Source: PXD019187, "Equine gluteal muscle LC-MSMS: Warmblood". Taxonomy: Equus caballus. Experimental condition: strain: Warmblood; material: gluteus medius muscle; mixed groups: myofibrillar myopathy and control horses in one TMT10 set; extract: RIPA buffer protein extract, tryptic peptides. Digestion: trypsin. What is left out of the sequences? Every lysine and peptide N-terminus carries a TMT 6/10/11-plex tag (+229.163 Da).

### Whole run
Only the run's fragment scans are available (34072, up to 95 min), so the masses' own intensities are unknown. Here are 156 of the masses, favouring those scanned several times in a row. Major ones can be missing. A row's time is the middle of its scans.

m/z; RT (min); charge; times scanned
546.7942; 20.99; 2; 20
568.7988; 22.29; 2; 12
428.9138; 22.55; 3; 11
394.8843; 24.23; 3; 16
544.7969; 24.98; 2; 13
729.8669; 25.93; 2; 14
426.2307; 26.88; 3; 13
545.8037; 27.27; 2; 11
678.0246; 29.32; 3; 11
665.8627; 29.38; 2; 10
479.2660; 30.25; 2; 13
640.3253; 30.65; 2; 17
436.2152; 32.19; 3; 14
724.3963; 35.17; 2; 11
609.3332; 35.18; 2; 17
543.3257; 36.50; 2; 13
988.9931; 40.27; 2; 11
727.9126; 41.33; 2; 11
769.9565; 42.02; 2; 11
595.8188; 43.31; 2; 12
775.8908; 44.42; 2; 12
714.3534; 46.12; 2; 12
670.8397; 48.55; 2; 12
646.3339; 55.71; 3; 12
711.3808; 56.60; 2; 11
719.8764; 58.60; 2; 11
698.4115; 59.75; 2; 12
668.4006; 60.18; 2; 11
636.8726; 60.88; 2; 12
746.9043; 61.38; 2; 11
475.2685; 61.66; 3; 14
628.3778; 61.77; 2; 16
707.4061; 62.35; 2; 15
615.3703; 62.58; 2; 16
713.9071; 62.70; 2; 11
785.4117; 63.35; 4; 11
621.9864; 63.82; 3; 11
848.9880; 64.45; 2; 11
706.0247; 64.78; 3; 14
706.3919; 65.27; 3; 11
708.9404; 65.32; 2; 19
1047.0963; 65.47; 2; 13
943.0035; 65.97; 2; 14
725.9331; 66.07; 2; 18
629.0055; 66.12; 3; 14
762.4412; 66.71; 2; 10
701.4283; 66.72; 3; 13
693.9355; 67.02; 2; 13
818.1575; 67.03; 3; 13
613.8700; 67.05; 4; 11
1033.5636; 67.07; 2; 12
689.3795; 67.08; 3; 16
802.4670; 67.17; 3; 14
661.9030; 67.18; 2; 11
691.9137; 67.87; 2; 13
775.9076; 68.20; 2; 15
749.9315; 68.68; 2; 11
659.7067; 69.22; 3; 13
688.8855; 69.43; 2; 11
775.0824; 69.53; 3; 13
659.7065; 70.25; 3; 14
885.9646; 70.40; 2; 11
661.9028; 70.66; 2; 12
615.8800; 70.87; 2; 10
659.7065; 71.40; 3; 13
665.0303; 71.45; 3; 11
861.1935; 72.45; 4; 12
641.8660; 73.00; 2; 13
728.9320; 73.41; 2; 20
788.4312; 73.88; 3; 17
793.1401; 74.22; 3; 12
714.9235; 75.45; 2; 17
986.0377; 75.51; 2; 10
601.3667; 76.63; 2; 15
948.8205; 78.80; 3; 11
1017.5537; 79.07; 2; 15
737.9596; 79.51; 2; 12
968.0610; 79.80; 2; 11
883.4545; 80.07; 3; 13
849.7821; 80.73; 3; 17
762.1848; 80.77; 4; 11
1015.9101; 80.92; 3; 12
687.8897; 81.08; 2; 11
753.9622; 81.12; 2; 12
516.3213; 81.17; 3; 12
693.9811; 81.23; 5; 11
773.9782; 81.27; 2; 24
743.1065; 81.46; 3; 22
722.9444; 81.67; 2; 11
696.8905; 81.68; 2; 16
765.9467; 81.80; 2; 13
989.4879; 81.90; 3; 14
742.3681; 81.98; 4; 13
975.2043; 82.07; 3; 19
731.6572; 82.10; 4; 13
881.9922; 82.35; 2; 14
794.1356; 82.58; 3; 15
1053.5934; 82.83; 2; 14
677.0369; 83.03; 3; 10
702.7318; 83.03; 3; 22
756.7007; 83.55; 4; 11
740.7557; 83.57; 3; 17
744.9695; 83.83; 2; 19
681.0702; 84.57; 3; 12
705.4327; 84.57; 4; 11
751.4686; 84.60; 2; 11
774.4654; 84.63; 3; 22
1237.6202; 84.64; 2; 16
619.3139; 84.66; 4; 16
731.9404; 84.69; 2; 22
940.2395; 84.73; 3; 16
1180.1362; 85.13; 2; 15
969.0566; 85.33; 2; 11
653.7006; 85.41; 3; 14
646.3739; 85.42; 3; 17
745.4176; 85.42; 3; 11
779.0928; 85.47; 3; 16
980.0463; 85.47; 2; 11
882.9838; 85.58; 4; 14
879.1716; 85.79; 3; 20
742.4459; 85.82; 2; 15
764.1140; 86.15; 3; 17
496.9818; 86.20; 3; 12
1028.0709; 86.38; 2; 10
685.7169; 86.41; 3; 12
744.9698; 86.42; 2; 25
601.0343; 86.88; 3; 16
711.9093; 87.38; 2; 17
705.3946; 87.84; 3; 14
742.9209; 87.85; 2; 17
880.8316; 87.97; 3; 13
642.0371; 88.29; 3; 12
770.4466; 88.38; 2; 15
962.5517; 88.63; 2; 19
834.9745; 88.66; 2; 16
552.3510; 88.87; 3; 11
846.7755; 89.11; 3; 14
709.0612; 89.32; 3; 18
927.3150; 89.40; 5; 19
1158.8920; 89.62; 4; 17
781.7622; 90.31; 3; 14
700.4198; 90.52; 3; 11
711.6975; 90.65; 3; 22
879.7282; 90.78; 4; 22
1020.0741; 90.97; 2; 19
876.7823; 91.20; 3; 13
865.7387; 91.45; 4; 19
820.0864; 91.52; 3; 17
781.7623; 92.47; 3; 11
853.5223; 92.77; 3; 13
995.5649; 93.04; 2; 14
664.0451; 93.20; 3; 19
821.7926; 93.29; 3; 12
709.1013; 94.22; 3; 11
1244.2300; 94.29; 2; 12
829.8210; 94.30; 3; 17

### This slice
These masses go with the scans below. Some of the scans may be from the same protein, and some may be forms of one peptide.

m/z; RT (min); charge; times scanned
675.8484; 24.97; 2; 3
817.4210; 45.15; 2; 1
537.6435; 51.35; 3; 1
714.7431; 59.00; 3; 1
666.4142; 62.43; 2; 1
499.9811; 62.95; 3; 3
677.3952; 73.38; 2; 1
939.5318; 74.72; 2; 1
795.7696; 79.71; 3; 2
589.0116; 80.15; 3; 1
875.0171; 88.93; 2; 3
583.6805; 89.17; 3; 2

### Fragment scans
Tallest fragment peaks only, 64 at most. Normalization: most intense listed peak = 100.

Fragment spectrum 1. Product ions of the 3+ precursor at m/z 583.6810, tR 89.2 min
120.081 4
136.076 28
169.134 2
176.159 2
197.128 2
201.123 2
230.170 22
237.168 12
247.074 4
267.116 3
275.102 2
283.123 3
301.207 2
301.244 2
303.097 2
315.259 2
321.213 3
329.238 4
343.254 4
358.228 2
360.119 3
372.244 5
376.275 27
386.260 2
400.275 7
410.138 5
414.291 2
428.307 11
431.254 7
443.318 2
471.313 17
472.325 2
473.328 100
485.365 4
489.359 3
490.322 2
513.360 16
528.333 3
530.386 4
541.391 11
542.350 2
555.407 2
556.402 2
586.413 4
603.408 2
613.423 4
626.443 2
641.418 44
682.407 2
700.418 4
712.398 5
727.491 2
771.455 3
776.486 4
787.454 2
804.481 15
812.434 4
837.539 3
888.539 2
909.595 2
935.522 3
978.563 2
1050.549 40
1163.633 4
Fragment matches: 136.076: imm Y | 230.170: tag ion | 237.168: y(2)^2+ | 247.074: internal-MD | 315.259: a(1) | 343.254: b(1) | 376.275: y(1) | 400.275: b(2) | 410.138: internal-YMD | 473.328: y(2) | 485.365: a(3) | 513.360: b(3) | 586.413: y(3) | 613.423: a(4) | 641.418: b(4) | 776.486: a(5) | 787.454: b(5)-17 | 804.481: b(5) | 935.522: b(6) | 1050.549: b(7) | 1163.633: b(8)
Peptide call: LGLQYMDLIPK
Conf.: 0.99
Protein: LIM and cysteine-rich domains protein 1 (LMCD1, F7DQB9)

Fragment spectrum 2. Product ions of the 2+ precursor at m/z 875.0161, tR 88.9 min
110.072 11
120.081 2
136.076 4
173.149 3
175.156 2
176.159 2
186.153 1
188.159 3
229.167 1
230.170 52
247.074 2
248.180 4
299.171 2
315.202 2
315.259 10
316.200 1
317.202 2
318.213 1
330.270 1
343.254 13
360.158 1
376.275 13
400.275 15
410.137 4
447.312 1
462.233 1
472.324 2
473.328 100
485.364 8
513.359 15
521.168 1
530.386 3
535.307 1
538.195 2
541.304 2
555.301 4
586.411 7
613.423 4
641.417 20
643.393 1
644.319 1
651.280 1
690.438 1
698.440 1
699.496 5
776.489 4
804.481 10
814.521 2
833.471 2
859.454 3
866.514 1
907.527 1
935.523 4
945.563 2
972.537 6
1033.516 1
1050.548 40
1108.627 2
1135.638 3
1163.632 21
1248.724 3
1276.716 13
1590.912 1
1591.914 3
The same neutral mass as scan 1, in a different charge state and at about the same time. The peaks in common include scan 1's b(4), b(5), b(6), b(7), b(8), y(1), y(2) and y(3).
Fragment matches: 136.076: imm Y | 230.170: tag ion | 247.074: internal-MD | 299.171: internal-GLQ | 315.259: a(1) | 343.254: b(1) | 360.158: internal-MDL | 376.275: y(1) | 400.275: b(2) | 410.137: internal-YMD | 462.233: internal-GLQY | 473.328: y(2) | 485.364: a(3) | 513.359: b(3) | 538.195: internal-QYMD | 586.411: y(3) | 613.423: a(4) | 641.417: b(4) | 699.496: y(4) | 776.489: a(5) | 804.481: b(5) | 814.521: y(5) | 866.514: prec-17^2+ | 907.527: a(6) | 935.523: b(6) | 945.563: y(6) | 1033.516: b(7)-17 | 1050.548: b(7) | 1108.627: y(7) | 1135.638: a(8) | 1163.632: b(8) | 1248.724: a(9) | 1276.716: b(9)
Peptide call: LGLQYMDLIPK
Conf.: 0.99
Protein: LIM and cysteine-rich domains protein 1 (LMCD1, F7DQB9)

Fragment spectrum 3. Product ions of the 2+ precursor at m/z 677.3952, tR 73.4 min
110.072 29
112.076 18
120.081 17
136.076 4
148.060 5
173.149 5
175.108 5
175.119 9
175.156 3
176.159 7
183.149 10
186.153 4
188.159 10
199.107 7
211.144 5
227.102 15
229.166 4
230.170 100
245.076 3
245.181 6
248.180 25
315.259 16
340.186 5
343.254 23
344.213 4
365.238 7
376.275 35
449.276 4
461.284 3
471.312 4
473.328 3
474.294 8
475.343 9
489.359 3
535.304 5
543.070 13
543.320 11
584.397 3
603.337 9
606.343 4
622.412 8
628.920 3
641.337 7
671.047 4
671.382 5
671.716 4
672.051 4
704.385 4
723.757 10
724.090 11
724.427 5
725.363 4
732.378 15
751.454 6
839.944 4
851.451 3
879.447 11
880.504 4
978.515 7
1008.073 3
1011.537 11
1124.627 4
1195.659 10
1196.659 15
Fragment matches: 120.081: imm F | 230.170: tag ion | 315.259: a(1) | 343.254: b(1) | 376.275: y(1) | 474.294: b(2) | 475.343: y(2) | 603.337: b(3) | 622.412: y(3) | 704.385: a(4) | 732.378: b(4) | 751.454: y(4) | 851.451: a(5) | 879.447: b(5) | 880.504: y(5) | 978.515: b(6) | 1011.537: y(6)
Peptide call: LMEEFVK
Conf.: 0.99
Protein: LIM and cysteine-rich domains protein 1 (LMCD1, F7DQB9)

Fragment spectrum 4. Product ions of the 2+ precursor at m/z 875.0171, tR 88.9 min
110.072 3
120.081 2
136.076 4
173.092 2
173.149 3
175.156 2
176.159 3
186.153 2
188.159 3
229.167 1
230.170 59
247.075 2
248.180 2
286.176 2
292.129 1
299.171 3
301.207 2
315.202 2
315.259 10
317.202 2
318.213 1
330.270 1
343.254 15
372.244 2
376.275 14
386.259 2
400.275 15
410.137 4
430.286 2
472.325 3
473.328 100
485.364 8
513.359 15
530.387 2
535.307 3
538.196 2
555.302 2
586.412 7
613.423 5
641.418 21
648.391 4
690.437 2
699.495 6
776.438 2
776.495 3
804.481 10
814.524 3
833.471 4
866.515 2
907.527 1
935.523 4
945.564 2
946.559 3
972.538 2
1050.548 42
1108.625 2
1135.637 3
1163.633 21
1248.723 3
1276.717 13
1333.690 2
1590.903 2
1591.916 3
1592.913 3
Same neutral mass as scan 1, at another charge and at about the same time. Recurring here: that scan's b(4), b(5), b(6), b(7), b(8), y(1), y(2) and y(3).
Fragment matches: 136.076: imm Y | 230.170: tag ion | 247.075: internal-MD | 292.129: internal-QY | 299.171: internal-GLQ | 315.259: a(1) | 343.254: b(1) | 376.275: y(1) | 400.275: b(2) | 410.137: internal-YMD | 473.328: y(2) | 485.364: a(3) | 513.359: b(3) | 538.196: internal-QYMD | 586.412: y(3) | 613.423: a(4) | 641.418: b(4) | 699.495: y(4) | 804.481: b(5) | 814.524: y(5) | 866.515: prec-17^2+ | 907.527: a(6) | 935.523: b(6) | 945.564: y(6) | 946.559: y(6) iso1 | 1050.548: b(7) | 1108.625: y(7) | 1135.637: a(8) | 1163.633: b(8) | 1248.723: a(9) | 1276.717: b(9)
Peptide call: LGLQYMDLIPK
Conf.: 0.99
Protein: LIM and cysteine-rich domains protein 1 (LMCD1, F7DQB9)

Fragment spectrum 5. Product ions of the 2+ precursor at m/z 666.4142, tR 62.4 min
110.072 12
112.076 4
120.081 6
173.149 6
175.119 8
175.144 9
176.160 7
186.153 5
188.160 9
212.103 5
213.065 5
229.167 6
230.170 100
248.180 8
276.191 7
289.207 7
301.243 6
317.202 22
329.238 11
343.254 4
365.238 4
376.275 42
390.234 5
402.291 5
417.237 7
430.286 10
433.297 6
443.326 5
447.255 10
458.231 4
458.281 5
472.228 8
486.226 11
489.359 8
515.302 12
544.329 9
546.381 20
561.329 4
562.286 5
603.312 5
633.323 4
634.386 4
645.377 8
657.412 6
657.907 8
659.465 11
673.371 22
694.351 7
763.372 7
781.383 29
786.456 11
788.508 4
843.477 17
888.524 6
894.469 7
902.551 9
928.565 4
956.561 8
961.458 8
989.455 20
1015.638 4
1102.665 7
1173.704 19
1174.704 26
Fragment matches: 230.170: tag ion | 289.207: a(1) | 317.202: b(1) | 376.275: y(1) | 402.291: a(2) | 430.286: b(2) | 489.359: y(2) | 544.329: b(3) | 546.381: y(3) | 645.377: a(4) | 657.412: prec-18^2+ | 657.907: prec-17^2+ | 659.465: y(4) | 673.371: b(4) | 786.456: b(5) | 788.508: y(5) | 843.477: b(6) | 902.551: y(6) | 928.565: a(7) | 956.561: b(7) | 1015.638: y(7)
Peptide call: SLNELGIK
Conf.: 0.99
Protein: Cordon-bleu WH2 repeat protein (COBL, A0A3Q2LJH2)

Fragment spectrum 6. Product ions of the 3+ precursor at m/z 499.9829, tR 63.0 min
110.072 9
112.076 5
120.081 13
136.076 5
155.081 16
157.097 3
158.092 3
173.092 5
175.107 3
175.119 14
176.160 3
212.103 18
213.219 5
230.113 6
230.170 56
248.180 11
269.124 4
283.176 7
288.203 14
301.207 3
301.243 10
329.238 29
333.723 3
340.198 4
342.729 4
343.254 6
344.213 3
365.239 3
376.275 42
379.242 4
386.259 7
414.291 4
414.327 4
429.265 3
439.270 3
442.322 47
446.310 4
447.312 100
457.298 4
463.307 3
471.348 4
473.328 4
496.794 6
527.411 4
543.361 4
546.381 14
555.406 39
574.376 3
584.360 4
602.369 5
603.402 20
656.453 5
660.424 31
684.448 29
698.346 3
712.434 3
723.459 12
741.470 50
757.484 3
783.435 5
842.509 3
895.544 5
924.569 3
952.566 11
Fragment matches: no assignments
Peptide call: unassigned

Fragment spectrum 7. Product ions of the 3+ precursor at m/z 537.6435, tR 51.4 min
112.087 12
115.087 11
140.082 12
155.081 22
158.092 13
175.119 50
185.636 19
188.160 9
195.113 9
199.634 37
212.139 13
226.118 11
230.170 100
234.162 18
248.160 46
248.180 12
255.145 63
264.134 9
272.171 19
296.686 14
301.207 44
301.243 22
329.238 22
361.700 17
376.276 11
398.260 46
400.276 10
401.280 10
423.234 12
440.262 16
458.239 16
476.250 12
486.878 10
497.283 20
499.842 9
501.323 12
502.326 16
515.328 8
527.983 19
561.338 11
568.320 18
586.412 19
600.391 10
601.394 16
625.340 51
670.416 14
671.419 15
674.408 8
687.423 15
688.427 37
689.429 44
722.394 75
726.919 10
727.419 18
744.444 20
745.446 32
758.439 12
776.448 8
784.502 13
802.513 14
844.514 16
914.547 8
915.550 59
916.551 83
Fragment matches: 112.087: imm R-17 | 158.092: y(1)-17 | 175.119: y(1) | 226.118: internal-PGA | 230.170: tag ion | 301.207: b(1) | 361.700: y(8)^2+ | 398.260: b(2) | 423.234: y(4)-17 | 440.262: y(4) | 476.250: internal-PPPPS | 497.283: y(5) | 568.320: y(6) | 625.340: y(7) | 722.394: y(8) | 758.439: b(6)-18 | 776.448: b(6)
Peptide call: APPPPSLPGAGPPAR
Conf.: 0.98
Protein: Cordon-bleu WH2 repeat protein (COBL, A0A3Q2LJH2)

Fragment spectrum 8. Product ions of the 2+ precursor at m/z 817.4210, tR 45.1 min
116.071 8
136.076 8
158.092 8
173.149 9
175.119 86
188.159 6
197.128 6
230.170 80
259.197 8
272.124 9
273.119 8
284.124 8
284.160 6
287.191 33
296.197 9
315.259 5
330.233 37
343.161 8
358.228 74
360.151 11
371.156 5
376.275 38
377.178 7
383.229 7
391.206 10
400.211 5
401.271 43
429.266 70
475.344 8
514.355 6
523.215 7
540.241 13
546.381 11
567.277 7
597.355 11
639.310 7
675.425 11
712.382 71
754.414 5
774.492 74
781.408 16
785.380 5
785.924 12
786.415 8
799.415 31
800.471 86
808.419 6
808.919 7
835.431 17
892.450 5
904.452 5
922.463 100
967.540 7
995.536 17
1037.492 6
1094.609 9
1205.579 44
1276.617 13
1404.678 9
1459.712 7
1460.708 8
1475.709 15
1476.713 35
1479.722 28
Fragment matches: 136.076: imm Y | 158.092: y(1)-17 | 175.119: y(1) | 197.128: internal-PV | 230.170: tag ion | 259.197: a(1) | 273.119: y(2)-17 | 284.124: internal-PAD | 284.160: internal-SPV | 287.191: b(1) | 296.197: internal-PVV | 330.233: a(2) | 358.228: b(2) | 360.151: y(3)-17 | 371.156: internal-PADS | 377.178: y(3) | 383.229: internal-SPVV | 401.271: a(3) | 429.266: b(3) | 523.215: y(4)-17 | 540.241: y(4) | 567.277: internal-PADSPV | 597.355: b(5) | 639.310: y(5) | 712.382: b(6) | 781.408: b(7)-18 | 799.415: b(7) | 808.419: prec-18^2+ | 808.919: prec-18^2+ iso1 | 835.431: y(7) | 904.452: y(8)-18 | 922.463: y(8) | 967.540: a(9) | 995.536: b(9) | 1037.492: y(9) | 1094.609: b(10) | 1205.579: y(11) | 1276.617: y(12)
Peptide call: GAAPADSPVVYSDR
Conf.: 0.99
Protein: LIM and cysteine-rich domains protein 1 (LMCD1, F7DQB9)

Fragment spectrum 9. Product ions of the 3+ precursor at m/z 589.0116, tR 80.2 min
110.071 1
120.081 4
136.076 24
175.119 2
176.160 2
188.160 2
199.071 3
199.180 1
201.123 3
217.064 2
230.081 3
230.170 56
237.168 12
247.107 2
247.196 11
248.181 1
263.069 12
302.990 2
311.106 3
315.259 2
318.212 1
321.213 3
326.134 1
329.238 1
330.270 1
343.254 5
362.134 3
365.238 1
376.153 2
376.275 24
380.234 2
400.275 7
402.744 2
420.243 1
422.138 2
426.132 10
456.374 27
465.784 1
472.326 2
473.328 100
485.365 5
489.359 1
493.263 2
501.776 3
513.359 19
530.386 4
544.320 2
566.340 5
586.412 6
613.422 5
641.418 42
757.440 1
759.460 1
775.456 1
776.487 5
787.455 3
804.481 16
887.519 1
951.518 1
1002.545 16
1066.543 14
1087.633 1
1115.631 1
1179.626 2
Against scan 1, the neutral mass is about 15.99 Da heavier. Recurring here: that scan's b(2), b(3), b(4), b(5), y(1), y(2), y(2)^2+ and y(3). Moved by the same mass: that scan's b(6) to 951.518, b(7) to 1066.543, b(8) to 1179.626.
Fragment matches: 136.076: imm Y | 230.170: tag ion | 237.168: y(2)^2+ | 263.069: internal-M[+15.9949]D | 311.106: internal-YM[+15.9949] | 315.259: a(1) | 343.254: b(1) | 376.153: internal-M[+15.9949]DL | 376.275: y(1) | 400.275: b(2) | 426.132: internal-YM[+15.9949]D | 473.328: y(2) | 485.365: a(3) | 513.359: b(3) | 586.412: y(3) | 613.422: a(4) | 641.418: b(4) | 776.487: a(5) | 787.455: b(5)-17 | 804.481: b(5) | 887.519: b(6)-64 | 951.518: b(6) | 1002.545: b(7)-64 | 1066.543: b(7) | 1115.631: b(8)-64 | 1179.626: b(8)
Peptide call: LGLQYM[+15.9949]DLIPK
Conf.: 0.99
Protein: LIM and cysteine-rich domains protein 1 (LMCD1, F7DQB9)

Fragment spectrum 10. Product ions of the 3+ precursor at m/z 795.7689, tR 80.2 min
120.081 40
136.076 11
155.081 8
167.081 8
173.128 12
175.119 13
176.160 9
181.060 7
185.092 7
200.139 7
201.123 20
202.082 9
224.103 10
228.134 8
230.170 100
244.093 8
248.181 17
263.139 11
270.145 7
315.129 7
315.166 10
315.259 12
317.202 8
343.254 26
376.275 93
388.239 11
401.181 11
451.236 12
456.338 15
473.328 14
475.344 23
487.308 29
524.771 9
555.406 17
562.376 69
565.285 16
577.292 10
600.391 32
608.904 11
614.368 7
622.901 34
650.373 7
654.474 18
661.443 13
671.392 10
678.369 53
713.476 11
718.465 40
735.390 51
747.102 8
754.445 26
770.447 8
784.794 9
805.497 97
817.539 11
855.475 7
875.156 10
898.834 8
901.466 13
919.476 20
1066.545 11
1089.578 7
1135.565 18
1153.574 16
Fragment matches: 120.081: imm F | 155.081: internal-GP | 167.081: internal-PS-18 | 173.128: internal-SL-28 | 185.092: internal-PS | 200.139: internal-NI-28 | 201.123: internal-SL | 202.082: internal-SN | 228.134: internal-NI | 230.170: tag ion | 315.166: internal-LSN | 317.202: b(1) | 376.275: y(1) | 475.344: y(2) | 562.376: y(3) | 565.285: b(3) | 614.368: b(4)-64 | 650.373: a(4) | 661.443: y(4) | 671.392: b(5)-64 | 678.369: b(4) | 718.465: y(5) | 735.390: b(5) | 805.497: y(6) | 855.475: b(7)-64 | 901.466: b(7)-18 | 919.476: b(7) | 1066.545: b(8) | 1089.578: b(9)-64 | 1135.565: b(9)-18 | 1153.574: b(9)
Peptide call: SM[+15.9949]TLGPSFSLSNISGVSVK
Conf.: 0.99
Protein: Cordon-bleu WH2 repeat protein (COBL, A0A3Q2LJH2)

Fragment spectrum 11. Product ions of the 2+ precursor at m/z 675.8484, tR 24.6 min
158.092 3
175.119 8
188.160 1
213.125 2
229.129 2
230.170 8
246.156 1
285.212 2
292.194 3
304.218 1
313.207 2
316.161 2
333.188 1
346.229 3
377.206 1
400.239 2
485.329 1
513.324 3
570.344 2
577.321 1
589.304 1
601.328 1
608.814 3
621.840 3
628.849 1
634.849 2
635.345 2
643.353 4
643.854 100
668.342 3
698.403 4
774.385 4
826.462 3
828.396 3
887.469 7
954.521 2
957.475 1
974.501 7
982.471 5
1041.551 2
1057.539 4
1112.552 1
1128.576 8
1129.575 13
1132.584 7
Fragment matches: 158.092: y(1)-17 | 175.119: y(1) | 229.129: y(2)-17 | 230.170: tag ion | 246.156: y(2) | 316.161: y(3)-17 | 333.188: y(3) | 377.206: b(1) | 400.239: b(2)-64 | 513.324: b(3)-64 | 570.344: b(4)-64 | 577.321: b(3) | 589.304: y(5) | 643.854: prec-64^2+ | 698.403: b(5)-64 | 774.385: y(7) | 826.462: b(6)-64 | 887.469: y(8) | 954.521: b(7)-64 | 957.475: y(9)-17 | 974.501: y(9) | 1041.551: b(8)-64
Peptide call: M[+15.9949]SLGQQQSAR
Conf.: 0.99
Protein: LIM and cysteine-rich domains protein 1 (LMCD1, F7DQB9)

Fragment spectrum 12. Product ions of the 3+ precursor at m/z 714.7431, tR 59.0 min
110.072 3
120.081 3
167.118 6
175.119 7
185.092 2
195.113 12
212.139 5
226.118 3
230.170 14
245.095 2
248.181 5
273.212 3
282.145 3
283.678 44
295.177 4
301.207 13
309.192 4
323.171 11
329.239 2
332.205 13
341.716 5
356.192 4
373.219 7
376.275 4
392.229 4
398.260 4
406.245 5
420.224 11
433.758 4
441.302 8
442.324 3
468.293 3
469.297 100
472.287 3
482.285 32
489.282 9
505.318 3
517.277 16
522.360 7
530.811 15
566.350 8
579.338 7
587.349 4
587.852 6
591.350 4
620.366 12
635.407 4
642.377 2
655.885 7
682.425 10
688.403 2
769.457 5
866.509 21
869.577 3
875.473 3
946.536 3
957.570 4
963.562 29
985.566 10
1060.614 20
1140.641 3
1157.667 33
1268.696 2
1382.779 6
Fragment matches: 167.118: internal-PP-28 | 175.119: y(1) | 185.092: internal-PS | 195.113: internal-PP | 226.118: internal-PQ | 230.170: tag ion | 273.212: a(1) | 282.145: internal-PPS | 301.207: b(1) | 323.171: internal-PPQ | 341.716: y(6)^2+ | 356.192: y(3)-17 | 373.219: y(3) | 398.260: b(2) | 420.224: internal-PPPQ | 433.758: y(8)^2+ | 441.302: a(3) | 469.297: b(3) | 472.287: y(4) | 482.285: y(9)^2+ | 517.277: internal-PPPPQ | 530.811: y(10)^2+ | 566.350: b(4) | 579.338: y(11)^2+ | 591.350: internal-PPSPLV | 682.425: y(6) | 769.457: y(7) | 866.509: y(8) | 946.536: y(9)-17 | 957.570: a(8) | 963.562: y(9) | 985.566: b(8) | 1060.614: y(10) | 1140.641: y(11)-17 | 1157.667: y(11) | 1268.696: y(12)-17 | 1382.779: y(13)
Peptide call: APAPPPPQPPPPSPLVPTR
Conf.: 0.99
Protein: Cordon-bleu WH2 repeat protein (COBL, A0A3Q2LJH2)

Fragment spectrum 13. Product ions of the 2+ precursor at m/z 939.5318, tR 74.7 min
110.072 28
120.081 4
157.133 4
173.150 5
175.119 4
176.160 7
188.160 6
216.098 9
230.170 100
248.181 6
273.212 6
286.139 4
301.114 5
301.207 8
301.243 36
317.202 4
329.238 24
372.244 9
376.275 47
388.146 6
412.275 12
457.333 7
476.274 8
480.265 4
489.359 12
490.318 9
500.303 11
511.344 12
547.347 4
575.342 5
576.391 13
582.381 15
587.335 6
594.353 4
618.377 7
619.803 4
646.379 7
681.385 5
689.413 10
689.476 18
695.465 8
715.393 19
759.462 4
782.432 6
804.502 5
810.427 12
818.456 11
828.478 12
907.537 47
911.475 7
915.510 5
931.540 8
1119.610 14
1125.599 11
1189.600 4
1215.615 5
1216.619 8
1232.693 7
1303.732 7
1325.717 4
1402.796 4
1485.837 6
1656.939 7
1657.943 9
Fragment matches: 230.170: tag ion | 301.243: a(1) | 329.238: b(1) | 376.275: y(1) | 412.275: b(2)-64 | 476.274: b(2) | 489.359: y(2) | 511.344: b(3)-64 | 547.347: a(3) | 575.342: b(3) | 576.391: y(3) | 582.381: b(4)-64 | 646.379: b(4) | 689.476: y(4) | 695.465: b(5)-64 | 759.462: b(5) | 804.502: y(5) | 907.537: prec-64^2+ | 1119.610: y(8) | 1125.599: b(9)-64 | 1189.600: b(9) | 1232.693: y(9) | 1303.732: y(10) | 1325.717: b(11)-64 | 1402.796: y(11) | 1485.837: y(12)-64
Peptide call: VM[+15.9949]VALGEEDLSIK
Conf.: 0.99
Protein: Protein-serine/threonine kinase (PDK2, F6T5I6)

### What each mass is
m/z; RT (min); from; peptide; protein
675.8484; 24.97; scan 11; M[+15.9949]SLGQQQSAR; LMCD1
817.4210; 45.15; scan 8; GAAPADSPVVYSDR; LMCD1
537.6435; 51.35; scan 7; APPPPSLPGAGPPAR; COBL
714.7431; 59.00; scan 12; APAPPPPQPPPPSPLVPTR; COBL
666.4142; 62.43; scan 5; SLNELGIK; COBL
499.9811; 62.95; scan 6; unknown; -
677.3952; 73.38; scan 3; LMEEFVK; LMCD1
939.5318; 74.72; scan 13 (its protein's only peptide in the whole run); VM[+15.9949]VALGEEDLSIK; PDK2 (rests on one peptide)
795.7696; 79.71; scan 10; SM[+15.9949]TLGPSFSLSNISGVSVK; COBL
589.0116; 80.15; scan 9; LGLQYM[+15.9949]DLIPK; LMCD1
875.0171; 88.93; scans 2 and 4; LGLQYMDLIPK; LMCD1
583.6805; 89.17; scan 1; LGLQYMDLIPK; LMCD1

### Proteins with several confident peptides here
- Scans 1, 2, 3, 4, 8, 9 and 11: 4 peptides of LIM and cysteine-rich domains protein 1 (LMCD1, F7DQB9). These scans cover residues 25-34, 139-149, 191-197 and 256-269 of its 373 residues.
- Scans 5, 7, 10 and 12: 4 peptides of Cordon-bleu WH2 repeat protein (COBL, A0A3Q2LJH2). These scans cover residues 212-219, 316-334, 342-356 and 378-396 of its 1349 residues.